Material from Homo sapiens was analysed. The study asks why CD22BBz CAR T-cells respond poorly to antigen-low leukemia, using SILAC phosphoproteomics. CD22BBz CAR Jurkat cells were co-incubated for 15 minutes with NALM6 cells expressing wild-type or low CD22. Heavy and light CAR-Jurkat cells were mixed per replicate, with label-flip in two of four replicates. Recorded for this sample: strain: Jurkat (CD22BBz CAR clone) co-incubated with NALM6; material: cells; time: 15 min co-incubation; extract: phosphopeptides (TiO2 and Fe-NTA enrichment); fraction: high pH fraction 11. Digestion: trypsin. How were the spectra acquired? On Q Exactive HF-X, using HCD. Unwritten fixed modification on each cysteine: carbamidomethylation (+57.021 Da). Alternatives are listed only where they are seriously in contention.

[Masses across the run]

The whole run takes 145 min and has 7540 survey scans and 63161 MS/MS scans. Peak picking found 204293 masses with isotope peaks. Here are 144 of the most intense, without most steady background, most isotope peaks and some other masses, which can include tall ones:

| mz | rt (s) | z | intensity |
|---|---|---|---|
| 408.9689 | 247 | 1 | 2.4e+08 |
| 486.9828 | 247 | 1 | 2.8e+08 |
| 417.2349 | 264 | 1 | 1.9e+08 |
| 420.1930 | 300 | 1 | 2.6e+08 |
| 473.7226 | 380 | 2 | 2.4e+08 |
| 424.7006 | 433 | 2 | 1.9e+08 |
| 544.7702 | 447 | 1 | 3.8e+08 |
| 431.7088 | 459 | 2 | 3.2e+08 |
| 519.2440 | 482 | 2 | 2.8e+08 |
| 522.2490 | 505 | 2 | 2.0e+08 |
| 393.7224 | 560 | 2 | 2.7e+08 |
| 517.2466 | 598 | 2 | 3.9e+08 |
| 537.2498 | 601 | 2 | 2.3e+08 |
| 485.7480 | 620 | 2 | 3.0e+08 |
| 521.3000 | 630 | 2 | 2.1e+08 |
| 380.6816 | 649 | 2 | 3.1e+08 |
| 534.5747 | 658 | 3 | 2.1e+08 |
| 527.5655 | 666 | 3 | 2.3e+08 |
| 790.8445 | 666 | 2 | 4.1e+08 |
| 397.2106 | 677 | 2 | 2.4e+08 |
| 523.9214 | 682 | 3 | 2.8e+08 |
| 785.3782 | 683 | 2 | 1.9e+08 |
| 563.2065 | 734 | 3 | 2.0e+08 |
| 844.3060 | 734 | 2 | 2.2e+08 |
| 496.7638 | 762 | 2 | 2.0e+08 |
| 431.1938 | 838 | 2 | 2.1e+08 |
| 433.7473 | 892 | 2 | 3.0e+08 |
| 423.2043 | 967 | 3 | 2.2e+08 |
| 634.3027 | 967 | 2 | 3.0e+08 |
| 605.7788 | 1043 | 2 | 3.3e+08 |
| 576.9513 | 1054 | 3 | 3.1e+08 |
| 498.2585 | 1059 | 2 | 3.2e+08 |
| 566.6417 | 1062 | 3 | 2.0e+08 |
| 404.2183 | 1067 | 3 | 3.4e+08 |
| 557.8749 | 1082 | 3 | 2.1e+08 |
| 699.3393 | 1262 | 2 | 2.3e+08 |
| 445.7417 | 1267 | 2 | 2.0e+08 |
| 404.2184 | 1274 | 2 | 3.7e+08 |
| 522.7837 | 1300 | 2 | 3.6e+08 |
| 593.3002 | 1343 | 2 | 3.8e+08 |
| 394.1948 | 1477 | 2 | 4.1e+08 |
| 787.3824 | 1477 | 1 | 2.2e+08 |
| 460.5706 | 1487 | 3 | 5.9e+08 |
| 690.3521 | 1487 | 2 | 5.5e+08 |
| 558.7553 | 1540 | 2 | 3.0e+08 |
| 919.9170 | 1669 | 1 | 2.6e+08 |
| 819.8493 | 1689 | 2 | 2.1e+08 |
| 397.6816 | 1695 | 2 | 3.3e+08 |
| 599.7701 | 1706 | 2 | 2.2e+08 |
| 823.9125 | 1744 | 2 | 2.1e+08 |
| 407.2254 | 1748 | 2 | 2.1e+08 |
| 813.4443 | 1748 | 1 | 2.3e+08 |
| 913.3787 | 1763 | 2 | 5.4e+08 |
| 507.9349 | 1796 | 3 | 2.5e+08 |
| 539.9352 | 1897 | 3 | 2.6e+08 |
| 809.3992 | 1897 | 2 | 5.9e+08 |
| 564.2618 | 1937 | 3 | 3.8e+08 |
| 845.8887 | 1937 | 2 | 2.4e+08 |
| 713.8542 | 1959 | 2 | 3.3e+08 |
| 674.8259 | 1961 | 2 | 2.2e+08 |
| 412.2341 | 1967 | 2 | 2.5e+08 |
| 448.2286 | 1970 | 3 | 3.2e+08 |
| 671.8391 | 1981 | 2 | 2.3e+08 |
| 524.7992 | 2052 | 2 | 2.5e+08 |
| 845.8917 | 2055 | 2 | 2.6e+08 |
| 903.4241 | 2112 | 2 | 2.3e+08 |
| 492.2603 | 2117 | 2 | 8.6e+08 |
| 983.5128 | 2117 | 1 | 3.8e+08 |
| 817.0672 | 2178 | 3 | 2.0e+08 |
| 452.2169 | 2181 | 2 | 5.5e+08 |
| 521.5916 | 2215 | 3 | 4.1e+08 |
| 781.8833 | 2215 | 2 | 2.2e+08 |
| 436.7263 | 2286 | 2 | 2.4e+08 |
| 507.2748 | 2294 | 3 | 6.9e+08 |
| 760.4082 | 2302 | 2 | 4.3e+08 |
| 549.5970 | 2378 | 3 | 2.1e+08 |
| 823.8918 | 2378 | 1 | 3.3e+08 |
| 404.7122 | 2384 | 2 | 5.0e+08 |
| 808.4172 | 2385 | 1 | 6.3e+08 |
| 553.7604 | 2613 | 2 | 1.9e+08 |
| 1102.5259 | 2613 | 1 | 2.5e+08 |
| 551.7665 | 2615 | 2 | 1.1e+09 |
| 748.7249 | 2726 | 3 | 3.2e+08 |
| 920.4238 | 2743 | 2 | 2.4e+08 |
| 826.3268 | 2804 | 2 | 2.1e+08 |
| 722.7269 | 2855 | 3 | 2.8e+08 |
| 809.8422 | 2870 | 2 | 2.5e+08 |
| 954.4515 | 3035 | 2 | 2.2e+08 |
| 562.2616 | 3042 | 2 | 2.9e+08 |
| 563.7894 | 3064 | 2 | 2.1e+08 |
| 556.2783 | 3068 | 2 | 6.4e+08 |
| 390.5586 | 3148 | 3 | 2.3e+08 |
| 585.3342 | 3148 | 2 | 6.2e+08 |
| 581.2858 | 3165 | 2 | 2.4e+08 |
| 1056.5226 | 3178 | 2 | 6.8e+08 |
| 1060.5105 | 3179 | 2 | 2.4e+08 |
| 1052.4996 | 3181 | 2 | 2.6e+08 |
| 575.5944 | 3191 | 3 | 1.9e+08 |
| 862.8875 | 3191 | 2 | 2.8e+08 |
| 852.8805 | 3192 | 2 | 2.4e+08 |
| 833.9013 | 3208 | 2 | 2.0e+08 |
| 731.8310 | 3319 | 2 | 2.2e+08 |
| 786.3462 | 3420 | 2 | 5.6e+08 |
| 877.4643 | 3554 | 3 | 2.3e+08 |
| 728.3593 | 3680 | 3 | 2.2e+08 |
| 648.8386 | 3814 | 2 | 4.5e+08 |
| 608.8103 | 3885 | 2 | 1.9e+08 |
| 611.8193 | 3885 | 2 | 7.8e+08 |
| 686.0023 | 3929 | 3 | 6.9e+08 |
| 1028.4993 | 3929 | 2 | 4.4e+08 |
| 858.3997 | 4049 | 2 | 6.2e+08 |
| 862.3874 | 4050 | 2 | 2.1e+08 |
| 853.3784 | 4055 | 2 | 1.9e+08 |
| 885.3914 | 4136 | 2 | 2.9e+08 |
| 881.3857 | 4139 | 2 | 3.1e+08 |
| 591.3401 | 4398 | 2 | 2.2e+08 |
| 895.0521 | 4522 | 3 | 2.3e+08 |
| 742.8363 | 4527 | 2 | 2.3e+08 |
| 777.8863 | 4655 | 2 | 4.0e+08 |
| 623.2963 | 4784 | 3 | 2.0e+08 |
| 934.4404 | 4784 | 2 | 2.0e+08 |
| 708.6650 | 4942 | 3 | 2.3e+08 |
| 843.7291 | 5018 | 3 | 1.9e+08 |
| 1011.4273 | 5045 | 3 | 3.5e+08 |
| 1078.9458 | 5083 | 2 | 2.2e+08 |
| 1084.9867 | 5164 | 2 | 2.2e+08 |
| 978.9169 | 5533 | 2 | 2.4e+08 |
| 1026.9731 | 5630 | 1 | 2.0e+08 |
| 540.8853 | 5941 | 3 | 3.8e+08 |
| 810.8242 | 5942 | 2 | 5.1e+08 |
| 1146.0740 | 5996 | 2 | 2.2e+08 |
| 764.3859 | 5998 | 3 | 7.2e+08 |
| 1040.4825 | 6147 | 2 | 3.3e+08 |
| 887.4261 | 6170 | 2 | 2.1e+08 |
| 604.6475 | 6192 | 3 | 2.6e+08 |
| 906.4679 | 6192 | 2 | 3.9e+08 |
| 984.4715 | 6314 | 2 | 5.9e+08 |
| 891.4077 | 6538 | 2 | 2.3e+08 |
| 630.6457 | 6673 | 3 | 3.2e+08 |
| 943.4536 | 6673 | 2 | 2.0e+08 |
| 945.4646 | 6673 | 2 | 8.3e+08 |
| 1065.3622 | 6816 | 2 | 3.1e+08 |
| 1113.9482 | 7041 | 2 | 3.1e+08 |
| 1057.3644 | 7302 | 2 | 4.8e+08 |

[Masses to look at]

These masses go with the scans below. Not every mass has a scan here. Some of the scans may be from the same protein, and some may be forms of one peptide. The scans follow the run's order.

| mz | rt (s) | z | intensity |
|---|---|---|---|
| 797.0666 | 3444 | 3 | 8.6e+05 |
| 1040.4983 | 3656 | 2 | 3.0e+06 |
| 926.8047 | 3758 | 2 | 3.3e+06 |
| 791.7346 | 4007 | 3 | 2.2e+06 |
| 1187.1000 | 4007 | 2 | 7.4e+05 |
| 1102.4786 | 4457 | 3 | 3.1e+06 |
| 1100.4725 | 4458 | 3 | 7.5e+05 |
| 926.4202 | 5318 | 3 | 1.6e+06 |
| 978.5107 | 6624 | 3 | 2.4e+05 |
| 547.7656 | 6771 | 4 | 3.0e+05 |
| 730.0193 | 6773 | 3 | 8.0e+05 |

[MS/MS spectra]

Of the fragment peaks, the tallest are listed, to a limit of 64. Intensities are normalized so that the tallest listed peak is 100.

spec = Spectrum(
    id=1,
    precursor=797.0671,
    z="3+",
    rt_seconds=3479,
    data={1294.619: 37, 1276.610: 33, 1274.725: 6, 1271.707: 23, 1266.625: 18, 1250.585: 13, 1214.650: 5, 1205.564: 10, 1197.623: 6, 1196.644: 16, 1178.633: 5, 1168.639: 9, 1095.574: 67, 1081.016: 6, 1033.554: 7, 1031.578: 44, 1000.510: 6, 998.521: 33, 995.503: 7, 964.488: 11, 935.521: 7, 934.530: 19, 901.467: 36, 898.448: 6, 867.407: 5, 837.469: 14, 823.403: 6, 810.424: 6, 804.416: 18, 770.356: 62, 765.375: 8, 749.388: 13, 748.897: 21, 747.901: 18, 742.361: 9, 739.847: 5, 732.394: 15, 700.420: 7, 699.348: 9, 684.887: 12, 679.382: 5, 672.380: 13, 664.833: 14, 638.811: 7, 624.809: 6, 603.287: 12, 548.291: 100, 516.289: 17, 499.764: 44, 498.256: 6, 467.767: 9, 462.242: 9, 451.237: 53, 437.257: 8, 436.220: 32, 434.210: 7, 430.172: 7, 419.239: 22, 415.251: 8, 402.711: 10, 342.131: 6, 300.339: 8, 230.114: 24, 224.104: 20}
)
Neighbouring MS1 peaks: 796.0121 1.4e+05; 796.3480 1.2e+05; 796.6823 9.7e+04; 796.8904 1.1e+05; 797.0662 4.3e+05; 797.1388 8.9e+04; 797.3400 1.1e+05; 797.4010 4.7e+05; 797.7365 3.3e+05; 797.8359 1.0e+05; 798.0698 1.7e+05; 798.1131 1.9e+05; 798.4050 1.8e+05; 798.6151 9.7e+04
Assignments: 804.416 is y7 | 402.711 is y7^2+ | 901.467 is y8 +P | 451.237 is y8^2+ | 998.521 is y9 +P | 499.764 is y9^2+ | 1095.574 is y10 +P | 548.291 is y10^2+ | 810.424 is y16^2+ | 770.356 is b6 | 867.407 is b7 +P | 434.210 is b7^2+ | 1294.619 is b12 | 837.469 is y8-64 | 419.239 is y8-64^2+ | 467.767 is y9-64^2+ | 1031.578 is y10-64 | 516.289 is y10-64^2+ | 462.242 is b4-98 | 672.380 is b6-98 | 1205.564 is b11-18 | 603.287 is b11-18^2+ | 1196.644 is b12-98 | 1276.610 is b12-18 | 638.811 is b12-18^2+ | 742.361 is a6 | 1266.625 is a12
Assignment: TR(+6.02)S(+79.97)EPLPPSATAPPPPGPM(+15.99)QPR(+6.02) (70%); alternatively T(+79.97)R(+6.02)SEPLPPSATAPPPPGPM(+15.99)QPR(+6.02) (20%)
The peaks do not settle the modification site.

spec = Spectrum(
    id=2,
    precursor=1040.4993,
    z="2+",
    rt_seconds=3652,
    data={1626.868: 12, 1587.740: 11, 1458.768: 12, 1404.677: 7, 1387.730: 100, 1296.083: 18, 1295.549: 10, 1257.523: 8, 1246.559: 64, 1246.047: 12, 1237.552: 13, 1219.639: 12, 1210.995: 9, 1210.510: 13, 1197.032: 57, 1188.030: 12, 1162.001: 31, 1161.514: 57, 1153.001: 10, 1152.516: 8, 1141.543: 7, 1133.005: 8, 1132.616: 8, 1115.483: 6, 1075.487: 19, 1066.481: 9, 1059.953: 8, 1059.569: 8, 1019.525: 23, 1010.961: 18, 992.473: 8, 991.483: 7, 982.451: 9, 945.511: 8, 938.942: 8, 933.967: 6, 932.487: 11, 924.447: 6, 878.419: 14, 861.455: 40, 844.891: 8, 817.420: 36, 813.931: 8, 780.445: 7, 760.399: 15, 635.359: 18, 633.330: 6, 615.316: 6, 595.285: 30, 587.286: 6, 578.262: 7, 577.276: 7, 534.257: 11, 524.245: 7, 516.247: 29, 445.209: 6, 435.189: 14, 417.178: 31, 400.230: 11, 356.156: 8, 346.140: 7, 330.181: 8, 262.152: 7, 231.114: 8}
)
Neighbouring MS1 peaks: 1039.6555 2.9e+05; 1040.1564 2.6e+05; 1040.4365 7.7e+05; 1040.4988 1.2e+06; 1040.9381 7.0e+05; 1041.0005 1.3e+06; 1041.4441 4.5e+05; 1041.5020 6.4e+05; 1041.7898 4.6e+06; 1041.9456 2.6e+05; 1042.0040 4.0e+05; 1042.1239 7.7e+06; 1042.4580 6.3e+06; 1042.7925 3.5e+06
Assignments: 635.359 is y6 | 861.455 is y8 +PE | 932.487 is y9 +A | 1019.525 is y10 +S | 1132.616 is y11 +L | 1219.639 is y12 +S | 1387.730 is y14 +PA | 1458.768 is y15 +A | 1626.868 is y17 +PA | 813.931 is y17^2+ | 356.156 is b4-98 | 524.245 is b6-98 | 595.285 is b7-98
Assignment: AQSS(+79.97)PAAPASLSAPEPASQAR(+6.02) (75%); alternatively AQS(+79.97)SPAAPASLSAPEPASQAR(+6.02) (15%)
The peaks do not settle the modification site.

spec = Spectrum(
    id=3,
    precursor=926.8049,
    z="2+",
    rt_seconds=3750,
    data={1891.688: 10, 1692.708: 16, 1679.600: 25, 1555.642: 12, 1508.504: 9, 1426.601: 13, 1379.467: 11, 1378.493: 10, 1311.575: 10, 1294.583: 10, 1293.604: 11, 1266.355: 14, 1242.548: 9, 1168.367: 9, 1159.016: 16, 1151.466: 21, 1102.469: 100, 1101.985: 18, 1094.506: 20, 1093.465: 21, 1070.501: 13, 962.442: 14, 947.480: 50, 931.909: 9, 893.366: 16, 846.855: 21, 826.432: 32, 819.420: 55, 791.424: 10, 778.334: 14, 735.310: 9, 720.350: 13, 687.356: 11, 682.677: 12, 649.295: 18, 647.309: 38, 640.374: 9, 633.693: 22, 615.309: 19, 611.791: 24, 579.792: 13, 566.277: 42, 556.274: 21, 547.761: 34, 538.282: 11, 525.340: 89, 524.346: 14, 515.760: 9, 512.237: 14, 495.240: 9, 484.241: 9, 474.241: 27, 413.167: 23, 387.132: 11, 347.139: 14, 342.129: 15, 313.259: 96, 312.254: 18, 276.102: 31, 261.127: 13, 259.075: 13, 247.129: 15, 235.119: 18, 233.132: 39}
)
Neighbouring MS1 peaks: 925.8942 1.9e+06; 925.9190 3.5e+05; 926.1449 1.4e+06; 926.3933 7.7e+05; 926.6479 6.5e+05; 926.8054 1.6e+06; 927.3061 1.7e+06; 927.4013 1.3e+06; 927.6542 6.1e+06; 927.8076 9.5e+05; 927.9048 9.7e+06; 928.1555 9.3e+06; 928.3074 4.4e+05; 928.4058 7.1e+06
Assignments: 247.129 is y2 +ID | 682.677 is b11^2+ | 1266.355 is b11-98 | 633.693 is b11-98^2+ | 1379.467 is b12-98 | 1508.504 is b13-98
Assignment: NS(+79.97)ATCHSEDS(+79.97)DLEID (20%); alternatively NS(+79.97)ATCHS(+79.97)EDSDLEID (10%); alternatively NSAT(+79.97)CHSEDS(+79.97)DLEID (10%); alternatively NSAT(+79.97)CHS(+79.97)EDSDLEID (5%); alternatively other (55%)
The peaks do not settle the modification site.

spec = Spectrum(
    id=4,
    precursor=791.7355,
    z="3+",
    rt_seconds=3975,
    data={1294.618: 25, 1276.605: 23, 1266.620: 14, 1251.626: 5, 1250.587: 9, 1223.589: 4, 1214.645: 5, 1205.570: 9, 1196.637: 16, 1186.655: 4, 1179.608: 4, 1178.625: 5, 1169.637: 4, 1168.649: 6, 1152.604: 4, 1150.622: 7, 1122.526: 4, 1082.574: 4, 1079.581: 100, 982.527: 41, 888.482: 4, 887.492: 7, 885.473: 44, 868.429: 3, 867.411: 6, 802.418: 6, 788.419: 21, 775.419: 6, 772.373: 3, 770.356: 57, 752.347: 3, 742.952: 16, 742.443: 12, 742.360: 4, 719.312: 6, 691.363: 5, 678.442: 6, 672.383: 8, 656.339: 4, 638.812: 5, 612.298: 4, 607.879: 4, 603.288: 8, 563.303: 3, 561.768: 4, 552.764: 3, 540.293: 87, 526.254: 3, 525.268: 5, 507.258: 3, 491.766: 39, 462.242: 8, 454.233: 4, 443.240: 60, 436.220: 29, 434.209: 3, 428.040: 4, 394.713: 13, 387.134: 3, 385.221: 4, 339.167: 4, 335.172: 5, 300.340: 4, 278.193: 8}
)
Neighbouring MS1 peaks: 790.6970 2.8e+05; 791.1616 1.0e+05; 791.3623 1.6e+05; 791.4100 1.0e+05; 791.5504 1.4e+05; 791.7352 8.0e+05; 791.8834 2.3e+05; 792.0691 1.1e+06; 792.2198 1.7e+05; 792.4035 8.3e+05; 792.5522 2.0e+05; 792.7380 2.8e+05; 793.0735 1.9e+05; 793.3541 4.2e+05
Assignments: 278.193 is y2 +PR(+6.02) | 691.363 is y6 | 788.419 is y7 +P | 394.713 is y7^2+ | 885.473 is y8 +P | 443.240 is y8^2+ | 982.527 is y9 +P | 491.766 is y9^2+ | 1079.581 is y10 +P | 540.293 is y10^2+ | 1150.622 is y11 +A | 802.418 is y16^2+ | 770.356 is b6 | 867.411 is b7 +P | 434.209 is b7^2+ | 526.254 is b9^2+ +PS | 1122.526 is b10 +A | 561.768 is b10^2+ | 1223.589 is b11 +T | 612.298 is b11^2+ | 1294.618 is b12 +A | 462.242 is b4-98 | 672.383 is b6-98 | 752.347 is b6-18 | 385.221 is b7-98^2+ | 552.764 is b10-18^2+ | 1205.570 is b11-18 | 563.303 is b11-98^2+ | 603.288 is b11-18^2+ | 1196.637 is b12-98 | 1276.605 is b12-18 | 638.812 is b12-18^2+ | 742.360 is a6 | 1266.620 is a12 | 454.233 is int. PPSAT | 525.268 is int. PPSATA
Assignment: TR(+6.02)S(+79.97)EPLPPSATAPPPPGPMQPR(+6.02) (90%); alternatively T(+79.97)R(+6.02)SEPLPPSATAPPPPGPMQPR(+6.02) (10%)
The peaks do not settle the modification site.

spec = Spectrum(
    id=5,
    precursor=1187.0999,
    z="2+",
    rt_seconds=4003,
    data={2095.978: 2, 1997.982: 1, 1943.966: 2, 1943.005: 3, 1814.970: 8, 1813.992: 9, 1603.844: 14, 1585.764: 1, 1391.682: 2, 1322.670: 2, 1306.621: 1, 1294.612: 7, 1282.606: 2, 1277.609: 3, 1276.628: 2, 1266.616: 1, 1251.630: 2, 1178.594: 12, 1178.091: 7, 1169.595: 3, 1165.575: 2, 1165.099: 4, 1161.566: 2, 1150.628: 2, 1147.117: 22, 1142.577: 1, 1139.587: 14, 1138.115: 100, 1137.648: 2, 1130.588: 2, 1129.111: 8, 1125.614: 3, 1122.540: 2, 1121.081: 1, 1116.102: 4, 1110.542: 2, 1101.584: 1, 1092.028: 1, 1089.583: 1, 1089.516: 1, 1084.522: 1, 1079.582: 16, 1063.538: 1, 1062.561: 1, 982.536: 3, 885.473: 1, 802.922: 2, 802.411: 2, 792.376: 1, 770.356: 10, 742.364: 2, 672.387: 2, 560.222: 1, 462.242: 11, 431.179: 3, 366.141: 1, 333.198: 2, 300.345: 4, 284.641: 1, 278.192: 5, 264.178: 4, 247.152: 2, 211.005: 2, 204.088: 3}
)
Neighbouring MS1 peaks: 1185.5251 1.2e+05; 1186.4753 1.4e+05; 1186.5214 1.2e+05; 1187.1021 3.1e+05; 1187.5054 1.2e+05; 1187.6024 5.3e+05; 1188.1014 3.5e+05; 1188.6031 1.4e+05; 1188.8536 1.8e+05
Same neutral mass as scan 4, at another charge and at about the same time. Shared peaks include that scan's b10, b12, y2, y8, y9, y10, y11 and y16^2+.
Assignments: 278.192 is y2 +PR(+6.02) | 885.473 is y8 | 982.536 is y9 +P | 1079.582 is y10 +P | 1150.628 is y11 +A | 1603.844 is y16 | 802.411 is y16^2+ | 1813.992 is y18 +PL | 1943.005 is y19 +E | 264.178 is b2 +TR(+6.02) | 431.179 is b3 +S(+79.97) | 560.222 is b4 +E | 770.356 is b6 +PL | 1122.540 is b10 | 1294.612 is b12 +TA | 1391.682 is b13 +P | 1585.764 is b15 +PP | 2095.978 is b20 | 1062.561 is y10-17 | 247.152 is b2-17 | 333.198 is b3-98 | 462.242 is b4-98 | 672.387 is b6-98 | 1125.614 is b11-98 | 1276.628 is b12-18 | 1277.609 is b12-17 | 1997.982 is b20-98 | 742.364 is a6 | 1266.616 is a12 | 1138.115 is precursor-98^2+ | 1178.091 is precursor-18^2+ | 1178.594 is precursor-17^2+
Assignment: TR(+6.02)S(+79.97)EPLPPSATAPPPPGPMQPR(+6.02) (98%)

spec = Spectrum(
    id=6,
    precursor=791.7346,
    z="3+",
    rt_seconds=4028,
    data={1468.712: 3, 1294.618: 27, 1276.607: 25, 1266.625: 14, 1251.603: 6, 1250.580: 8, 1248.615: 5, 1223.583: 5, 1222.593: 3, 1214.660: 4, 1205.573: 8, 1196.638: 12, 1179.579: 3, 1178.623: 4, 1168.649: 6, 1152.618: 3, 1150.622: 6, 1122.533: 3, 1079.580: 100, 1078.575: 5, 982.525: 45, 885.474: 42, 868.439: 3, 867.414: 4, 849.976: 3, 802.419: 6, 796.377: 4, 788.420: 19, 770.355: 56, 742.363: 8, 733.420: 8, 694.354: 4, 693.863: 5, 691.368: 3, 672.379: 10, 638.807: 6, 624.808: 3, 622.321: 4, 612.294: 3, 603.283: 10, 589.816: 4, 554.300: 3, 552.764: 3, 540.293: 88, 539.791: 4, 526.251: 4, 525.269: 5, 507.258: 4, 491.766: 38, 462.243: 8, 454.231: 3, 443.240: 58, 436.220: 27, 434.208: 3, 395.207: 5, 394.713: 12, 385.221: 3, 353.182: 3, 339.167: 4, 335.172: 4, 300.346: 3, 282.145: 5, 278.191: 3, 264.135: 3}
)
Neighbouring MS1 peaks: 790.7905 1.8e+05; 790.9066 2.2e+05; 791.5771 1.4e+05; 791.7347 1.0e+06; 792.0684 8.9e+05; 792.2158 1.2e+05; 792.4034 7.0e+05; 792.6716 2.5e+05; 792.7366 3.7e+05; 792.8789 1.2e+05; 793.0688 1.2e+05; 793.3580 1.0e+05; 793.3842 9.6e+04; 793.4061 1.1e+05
Same precursor as scan 4. The peaks in common include scan 4's y8, y8^2+, y9, y9^2+, y10, y10^2+, y11 and y16^2+.
Assignments: 278.191 is y2 +PR(+6.02) | 691.368 is y6 | 788.420 is y7 +P | 394.713 is y7^2+ | 885.474 is y8 +P | 443.240 is y8^2+ | 982.525 is y9 +P | 491.766 is y9^2+ | 1079.580 is y10 +P | 540.293 is y10^2+ | 1150.622 is y11 +A | 802.419 is y16^2+ | 770.355 is b6 | 867.414 is b7 +P | 434.208 is b7^2+ | 526.251 is b9^2+ +PS | 1122.533 is b10 +A | 1223.583 is b11 +T | 612.294 is b11^2+ | 1294.618 is b12 +A | 868.439 is y8-17 | 462.243 is b4-98 | 672.379 is b6-98 | 385.221 is b7-98^2+ | 552.764 is b10-18^2+ | 1205.573 is b11-18 | 603.283 is b11-18^2+ | 1196.638 is b12-98 | 1276.607 is b12-18 | 638.807 is b12-18^2+ | 742.363 is a6 | 1266.625 is a12 | 264.135 is int. PPS-18 | 282.145 is int. PPS | 353.182 is int. PPSA | 454.231 is int. PPSAT | 525.269 is int. PPSATA
Assignment: TR(+6.02)S(+79.97)EPLPPSATAPPPPGPMQPR(+6.02) (85%); alternatively T(+79.97)R(+6.02)SEPLPPSATAPPPPGPMQPR(+6.02) (15%)
The peaks do not settle the modification site.

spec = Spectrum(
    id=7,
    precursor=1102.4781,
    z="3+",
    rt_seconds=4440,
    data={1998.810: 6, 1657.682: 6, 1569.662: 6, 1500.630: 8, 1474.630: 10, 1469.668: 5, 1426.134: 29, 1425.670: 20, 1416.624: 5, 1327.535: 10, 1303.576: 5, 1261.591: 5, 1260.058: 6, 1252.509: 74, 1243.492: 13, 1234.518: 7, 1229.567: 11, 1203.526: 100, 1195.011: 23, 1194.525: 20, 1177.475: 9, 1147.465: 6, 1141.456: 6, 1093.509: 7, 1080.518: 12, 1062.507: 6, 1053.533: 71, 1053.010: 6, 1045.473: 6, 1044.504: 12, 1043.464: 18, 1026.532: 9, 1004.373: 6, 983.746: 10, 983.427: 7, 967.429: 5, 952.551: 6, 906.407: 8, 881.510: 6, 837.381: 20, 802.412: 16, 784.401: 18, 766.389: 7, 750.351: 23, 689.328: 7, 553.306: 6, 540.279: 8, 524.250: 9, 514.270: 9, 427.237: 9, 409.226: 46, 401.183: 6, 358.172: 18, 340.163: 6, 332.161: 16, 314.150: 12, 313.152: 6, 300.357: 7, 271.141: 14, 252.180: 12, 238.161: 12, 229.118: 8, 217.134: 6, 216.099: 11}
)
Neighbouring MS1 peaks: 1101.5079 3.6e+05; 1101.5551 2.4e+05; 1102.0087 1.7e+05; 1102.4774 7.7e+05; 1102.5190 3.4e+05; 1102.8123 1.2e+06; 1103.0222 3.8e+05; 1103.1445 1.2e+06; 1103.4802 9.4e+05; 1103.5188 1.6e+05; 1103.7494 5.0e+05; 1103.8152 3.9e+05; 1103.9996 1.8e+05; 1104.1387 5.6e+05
Assignments: 238.161 is y2 +GR(+6.02) | 409.226 is y5 +GGG | 524.250 is y6 +D | 750.351 is y8 +PE | 837.381 is y9 +S | 1004.373 is y10 +S(+79.97) | 1141.456 is y11 +H | 1327.535 is y13 +SV | 1657.682 is y16 +SQD | 1252.509 is y25^2+ | 1474.630 is y29^2+ | 271.141 is b3 +AAQ | 358.172 is b4 +S | 689.328 is b7 +PFS | 802.412 is b8 +I | 906.407 is y10-98 | 1043.464 is y11-98 | 1229.567 is y13-98 | 967.429 is y20-98^2+ | 1203.526 is y25-98^2+ | 1243.492 is y25-18^2+ | 1260.058 is y26-98^2+ | 1303.576 is y27-98^2+ | 340.163 is b4-18 | 784.401 is b8-18 | 216.099 is int. QS | 313.152 is int. QSP | 314.150 is int. SPF-18 | 332.161 is int. SPF
Assignment: AAQSPFSIPNSSSGPYGSQDSVHS(+79.97)SPEDGGGGR(+6.02) (85%); alternatively AAQSPFSIPNSSSGPYGSQDSVHSS(+79.97)PEDGGGGR(+6.02) (5%)
The peaks do not settle the modification site.

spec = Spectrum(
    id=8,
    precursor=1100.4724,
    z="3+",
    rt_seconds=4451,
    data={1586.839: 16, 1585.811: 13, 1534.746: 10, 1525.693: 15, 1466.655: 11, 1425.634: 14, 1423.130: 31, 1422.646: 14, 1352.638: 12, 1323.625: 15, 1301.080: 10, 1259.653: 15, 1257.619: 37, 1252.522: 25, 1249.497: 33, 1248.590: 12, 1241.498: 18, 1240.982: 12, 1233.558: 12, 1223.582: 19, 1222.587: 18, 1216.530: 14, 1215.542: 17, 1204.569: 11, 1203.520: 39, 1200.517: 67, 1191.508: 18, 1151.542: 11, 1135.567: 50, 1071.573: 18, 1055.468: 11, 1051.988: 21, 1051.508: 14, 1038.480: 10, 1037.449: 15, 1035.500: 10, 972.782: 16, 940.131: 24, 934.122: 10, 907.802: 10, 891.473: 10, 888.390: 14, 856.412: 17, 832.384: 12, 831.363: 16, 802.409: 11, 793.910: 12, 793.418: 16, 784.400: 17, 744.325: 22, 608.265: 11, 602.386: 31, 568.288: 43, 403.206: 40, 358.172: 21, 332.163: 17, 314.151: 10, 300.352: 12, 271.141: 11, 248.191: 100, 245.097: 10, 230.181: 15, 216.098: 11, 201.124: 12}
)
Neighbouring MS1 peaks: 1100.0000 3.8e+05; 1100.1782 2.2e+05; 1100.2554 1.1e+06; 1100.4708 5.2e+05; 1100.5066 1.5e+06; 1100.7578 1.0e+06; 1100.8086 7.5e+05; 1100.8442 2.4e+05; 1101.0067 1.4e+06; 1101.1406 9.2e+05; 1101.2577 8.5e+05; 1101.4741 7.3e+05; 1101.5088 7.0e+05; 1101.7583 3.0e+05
Assignments: 403.206 is y5 | 744.325 is y8 +PED | 831.363 is y9 +S | 1055.468 is y11 +HS | 1249.497 is y25^2+ | 271.141 is b3 +AAQ | 358.172 is b4 +S | 802.409 is b8 | 1191.508 is b23^2+ | 1037.449 is y11-18 | 1200.517 is y25-98^2+ | 1240.982 is y25-17^2+ | 1422.646 is y29-98^2+ | 784.400 is b8-18 | 314.151 is int. SPF-18 | 332.163 is int. SPF
Assignment: AAQSPFSIPNSSSGPYGSQDS(+79.97)VHSSPEDGGGGR (30%); alternatively AAQSPFSIPNSSSGPYGSQDSVHS(+79.97)SPEDGGGGR (30%); alternatively AAQSPFSIPNSSSGPYGS(+79.97)QDSVHSSPEDGGGGR (10%); alternatively AAQSPFSIPNSSS(+79.97)GPYGSQDSVHSSPEDGGGGR (5%); alternatively other (25%)
The peaks do not settle the modification site.

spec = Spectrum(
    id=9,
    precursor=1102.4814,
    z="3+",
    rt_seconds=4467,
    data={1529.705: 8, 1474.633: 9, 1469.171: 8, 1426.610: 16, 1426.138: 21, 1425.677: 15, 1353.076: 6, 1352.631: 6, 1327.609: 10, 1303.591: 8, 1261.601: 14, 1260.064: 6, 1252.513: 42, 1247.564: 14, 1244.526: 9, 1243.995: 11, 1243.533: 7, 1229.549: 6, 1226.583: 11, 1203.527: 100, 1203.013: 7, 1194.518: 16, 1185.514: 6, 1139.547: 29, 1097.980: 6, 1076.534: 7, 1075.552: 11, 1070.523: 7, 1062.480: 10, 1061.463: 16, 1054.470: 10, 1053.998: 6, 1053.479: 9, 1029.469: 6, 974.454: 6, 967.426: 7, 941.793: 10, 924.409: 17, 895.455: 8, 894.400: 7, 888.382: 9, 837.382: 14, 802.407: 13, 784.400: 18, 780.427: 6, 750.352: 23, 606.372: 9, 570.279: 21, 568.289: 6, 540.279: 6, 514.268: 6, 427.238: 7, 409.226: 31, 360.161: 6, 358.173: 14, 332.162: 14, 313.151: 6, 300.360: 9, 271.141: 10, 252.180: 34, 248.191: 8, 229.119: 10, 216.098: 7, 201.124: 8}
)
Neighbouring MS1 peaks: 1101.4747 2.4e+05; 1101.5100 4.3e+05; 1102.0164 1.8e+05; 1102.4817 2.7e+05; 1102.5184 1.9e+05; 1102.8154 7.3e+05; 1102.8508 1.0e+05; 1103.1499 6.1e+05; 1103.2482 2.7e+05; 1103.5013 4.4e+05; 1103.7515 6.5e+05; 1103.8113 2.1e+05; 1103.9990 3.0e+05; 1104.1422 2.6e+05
The same precursor as scan 7 and at about the same time. A modification may sit on another residue here, which would move the fragments between the two sites. Recurring here: that scan's b3, b4, b8, y5, y8, y9, y25^2+ and y29^2+.
Assignments: 409.226 is y5 | 750.352 is y8 +PED | 837.382 is y9 +S | 924.409 is y10 +S | 1061.463 is y11 +H | 1247.564 is y13 +SV | 1252.513 is y25^2+ | 1474.633 is y29^2+ | 271.141 is b3 +AAQ | 358.173 is b4 +S | 802.407 is b8 | 1229.549 is y13-18 | 967.426 is y20-98^2+ | 1054.470 is y22-98^2+ | 1097.980 is y23-98^2+ | 1203.527 is y25-98^2+ | 1243.995 is y25-17^2+ | 1260.064 is y26-98^2+ | 1303.591 is y27-98^2+ | 1469.171 is y30-98^2+ | 784.400 is b8-18 | 201.124 is int. SI | 216.098 is int. QS | 313.151 is int. QSP | 332.162 is int. SPF
Assignment: AAQSPFSIPNSSSGPYGS(+79.97)QDSVHSSPEDGGGGR(+6.02) (55%); alternatively AAQSPFSIPNSSSGPYGSQDS(+79.97)VHSSPEDGGGGR(+6.02) (15%); alternatively AAQSPFSIPNSS(+79.97)SGPYGSQDSVHSSPEDGGGGR(+6.02) (5%); alternatively AAQSPFSIPNSSS(+79.97)GPYGSQDSVHSSPEDGGGGR(+6.02) (5%); alternatively other (20%)
The peaks do not settle the modification site.

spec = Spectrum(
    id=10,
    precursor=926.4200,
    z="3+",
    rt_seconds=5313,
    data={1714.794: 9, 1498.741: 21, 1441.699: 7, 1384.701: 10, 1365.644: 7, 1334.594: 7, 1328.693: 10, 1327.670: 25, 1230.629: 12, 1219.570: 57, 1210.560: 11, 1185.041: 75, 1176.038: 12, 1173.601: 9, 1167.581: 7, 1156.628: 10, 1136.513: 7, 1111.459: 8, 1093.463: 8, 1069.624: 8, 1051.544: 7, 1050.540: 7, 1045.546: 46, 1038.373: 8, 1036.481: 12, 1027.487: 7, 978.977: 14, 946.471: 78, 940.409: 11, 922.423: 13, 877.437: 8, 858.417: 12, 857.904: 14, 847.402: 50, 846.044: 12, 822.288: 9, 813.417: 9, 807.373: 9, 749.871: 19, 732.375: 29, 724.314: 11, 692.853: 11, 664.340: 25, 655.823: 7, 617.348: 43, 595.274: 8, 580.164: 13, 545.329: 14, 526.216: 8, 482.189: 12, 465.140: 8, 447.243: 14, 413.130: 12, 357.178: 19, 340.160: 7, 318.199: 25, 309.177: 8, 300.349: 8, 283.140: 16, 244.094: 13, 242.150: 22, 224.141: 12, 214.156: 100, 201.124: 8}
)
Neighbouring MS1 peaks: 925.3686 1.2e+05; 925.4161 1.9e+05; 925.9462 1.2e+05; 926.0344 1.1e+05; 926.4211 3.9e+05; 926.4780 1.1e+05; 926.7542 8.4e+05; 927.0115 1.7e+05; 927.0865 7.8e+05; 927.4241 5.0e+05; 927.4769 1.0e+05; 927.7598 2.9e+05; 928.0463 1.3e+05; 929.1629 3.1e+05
Assignments: 318.199 is y2 +HR(+6.02) | 447.243 is y3 +E | 617.348 is y5 +GL | 309.177 is y5^2+ | 732.375 is y6 +D | 847.402 is y7 +D | 946.471 is y8 +V | 1045.546 is y9 +V | 1173.601 is y10 +Q | 1230.629 is y11 +G | 1327.670 is y12 +P | 664.340 is y12^2+ | 1384.701 is y13 +G | 692.853 is y13^2+ | 1441.699 is y14 +G | 1498.741 is y15 +G | 749.871 is y15^2+ | 807.373 is y16^2+ +D | 1714.794 is y17 +T | 857.904 is y17^2+ | 922.423 is y18^2+ +E | 978.977 is y19^2+ +L | 1036.481 is y20^2+ +D | 1136.513 is y22^2+ +AE | 242.150 is b2 +QI | 655.823 is y12-17^2+ | 1027.487 is y20-18^2+ | 1219.570 is y24-98^2+ | 224.141 is b2-18 | 214.156 is a2 | 283.140 is int. PGQ | 340.160 is int. GPGQ | 465.140 is int. PS(+79.97)AE | 580.164 is int. PS(+79.97)AED
Assignment: QIPS(+79.97)AEDLETDGGGPGQVVDDGLEHR(+6.02) (99%)

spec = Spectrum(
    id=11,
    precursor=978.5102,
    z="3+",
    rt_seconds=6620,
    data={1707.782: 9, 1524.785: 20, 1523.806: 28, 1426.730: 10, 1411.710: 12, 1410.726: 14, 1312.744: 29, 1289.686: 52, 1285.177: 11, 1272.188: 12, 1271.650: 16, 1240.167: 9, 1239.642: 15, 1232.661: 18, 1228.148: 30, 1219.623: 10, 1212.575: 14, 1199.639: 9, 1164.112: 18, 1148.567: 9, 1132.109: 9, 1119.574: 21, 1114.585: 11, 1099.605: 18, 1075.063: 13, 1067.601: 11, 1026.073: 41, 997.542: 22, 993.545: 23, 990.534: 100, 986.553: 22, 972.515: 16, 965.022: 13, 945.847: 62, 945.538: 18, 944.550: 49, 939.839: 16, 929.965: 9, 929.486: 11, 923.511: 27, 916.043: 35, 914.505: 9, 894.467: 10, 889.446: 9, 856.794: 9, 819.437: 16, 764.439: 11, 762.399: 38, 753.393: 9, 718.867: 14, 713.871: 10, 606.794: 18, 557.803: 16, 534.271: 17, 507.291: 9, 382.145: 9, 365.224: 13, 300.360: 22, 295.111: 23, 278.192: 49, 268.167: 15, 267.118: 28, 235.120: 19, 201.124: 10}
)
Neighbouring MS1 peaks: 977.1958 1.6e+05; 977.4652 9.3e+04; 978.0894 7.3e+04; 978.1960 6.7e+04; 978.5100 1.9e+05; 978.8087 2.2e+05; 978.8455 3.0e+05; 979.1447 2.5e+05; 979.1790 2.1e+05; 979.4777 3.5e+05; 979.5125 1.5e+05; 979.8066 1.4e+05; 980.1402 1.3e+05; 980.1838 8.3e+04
Assignments: 365.224 is y3 +PSR(+6.02) | 764.439 is y8 | 990.534 is y10 +PE | 1119.574 is y11 +E | 1232.661 is y12 +L | 1289.686 is y13 +G | 1426.730 is y14 +H | 713.871 is y14^2+ | 1523.806 is y15 +P | 762.399 is y15^2+ | 997.542 is y19^2+ | 268.167 is b3 +GPI | 1410.726 is b13 | 1271.650 is y13-18 | 753.393 is y15-18^2+ | 1228.148 is y24-98^2+ | 507.291 is b6-98 | 1199.639 is b12-98 | 1312.744 is b13-98 | 923.511 is b18-98^2+ | 1219.623 is b24-18^2+ | 945.847 is precursor-98^3+ | 972.515 is precursor-18^3+ | 235.120 is int. PH | 534.271 is int. PHGLE
Assignment: GPILGS(+79.97)PHTPLFLPHGLEPEAGGTLPSR(+6.02) (65%); alternatively GPILGSPHT(+79.97)PLFLPHGLEPEAGGTLPSR(+6.02) (20%); alternatively GPILGS(+79.97)PHTPLFLPHGLEPEAGGTLSPR(+6.02) (5%)

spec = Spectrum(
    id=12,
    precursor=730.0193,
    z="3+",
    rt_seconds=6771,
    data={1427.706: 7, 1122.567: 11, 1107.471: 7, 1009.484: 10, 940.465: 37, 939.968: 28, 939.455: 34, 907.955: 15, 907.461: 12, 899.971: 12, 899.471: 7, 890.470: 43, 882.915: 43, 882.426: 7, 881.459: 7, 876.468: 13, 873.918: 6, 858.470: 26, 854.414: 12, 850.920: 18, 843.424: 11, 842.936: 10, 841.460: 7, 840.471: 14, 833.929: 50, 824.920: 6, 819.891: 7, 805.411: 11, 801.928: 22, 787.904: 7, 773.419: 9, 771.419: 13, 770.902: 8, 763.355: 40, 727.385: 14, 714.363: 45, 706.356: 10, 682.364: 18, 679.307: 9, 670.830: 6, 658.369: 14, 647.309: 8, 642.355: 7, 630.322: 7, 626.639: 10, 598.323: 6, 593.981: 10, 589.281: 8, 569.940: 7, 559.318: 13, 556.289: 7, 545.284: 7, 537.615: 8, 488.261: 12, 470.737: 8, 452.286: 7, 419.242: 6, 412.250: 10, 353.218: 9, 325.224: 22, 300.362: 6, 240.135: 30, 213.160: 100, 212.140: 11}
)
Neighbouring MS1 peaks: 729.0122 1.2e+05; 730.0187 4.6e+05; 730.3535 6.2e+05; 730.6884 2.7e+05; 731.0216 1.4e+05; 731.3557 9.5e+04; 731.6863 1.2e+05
Assignments: 412.250 is y4 | 559.318 is y5 +F | 706.356 is y6 +M(+15.99) | 843.424 is y7 +H | 940.465 is y8 +P | 470.737 is y8^2+ | 1107.471 is y9 +S(+79.97) | 679.307 is y11^2+ +HL | 763.355 is y13^2+ +PA | 819.891 is y14^2+ +L | 213.160 is b2 +LV | 642.355 is y6-64 | 876.468 is y8-64 | 1009.484 is y9-98 | 1122.567 is y10-98 | 630.322 is y11-98^2+ | 647.309 is y11-64^2+ | 1427.706 is y13-98 | 714.363 is y13-98^2+ | 770.902 is y14-98^2+ | 854.414 is y15-98^2+ | 882.915 is y16-98^2+ | 939.455 is y17-98^2+ | 452.286 is b5-98 | 419.242 is int. LPAH
Assignment: LVIGS(+79.97)LPAHLS(+79.97)PHM(+15.99)FGGFK(+4.03) (99%)

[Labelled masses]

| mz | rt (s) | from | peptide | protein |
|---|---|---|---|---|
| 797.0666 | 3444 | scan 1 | TR(+6.02)S(+79.97)EPLPPSATAPPPPGPM(+15.99)QPR(+6.02) (site uncertain) | HDAC7 |
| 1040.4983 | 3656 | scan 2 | AQSS(+79.97)PAAPASLSAPEPASQAR(+6.02) (site uncertain) | HDAC7 |
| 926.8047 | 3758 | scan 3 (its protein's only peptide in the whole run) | NS(+79.97)ATCHSEDS(+79.97)DLEID (only a guess) | PDCL, if the peptide is right (rests on one peptide) |
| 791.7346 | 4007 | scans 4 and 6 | TR(+6.02)S(+79.97)EPLPPSATAPPPPGPMQPR(+6.02) (site uncertain) | HDAC7 |
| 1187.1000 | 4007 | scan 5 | TR(+6.02)S(+79.97)EPLPPSATAPPPPGPMQPR(+6.02) | HDAC7 |
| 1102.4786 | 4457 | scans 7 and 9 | AAQSPFSIPNSSSGPYGSQDSVHS(+79.97)SPEDGGGGR(+6.02) (site uncertain) | ZNRF2 |
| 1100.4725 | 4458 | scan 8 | AAQSPFSIPNSSSGPYGSQDS(+79.97)VHSSPEDGGGGR (only a guess) | ZNRF2, if the peptide is right |
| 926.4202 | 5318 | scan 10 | QIPS(+79.97)AEDLETDGGGPGQVVDDGLEHR(+6.02) | HDAC7 |
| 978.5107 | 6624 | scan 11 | GPILGS(+79.97)PHTPLFLPHGLEPEAGGTLPSR(+6.02) (site uncertain) | HDAC7 |
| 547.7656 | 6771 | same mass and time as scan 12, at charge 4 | LVIGS(+79.97)LPAHLS(+79.97)PHM(+15.99)FGGFK(+4.03) | ZNRF2 |
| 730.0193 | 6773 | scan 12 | LVIGS(+79.97)LPAHLS(+79.97)PHM(+15.99)FGGFK(+4.03) | ZNRF2 |

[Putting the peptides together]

- Scans 1, 2, 4, 5, 6, 10 and 11: 4 peptides of Histone deacetylase 7 (HDAC7, Q8WUI4). These scans cover residues 278-305, 356-377, 402-427 and 484-504 of its 952 residues.
- Scans 7, 9 and 12: 2 peptides of E3 ubiquitin-protein ligase ZNRF2 (ZNRF2, Q8NHG8). These scans cover residues 96-128 and 141-159 of its 242 residues. Scan 8 may belong here too.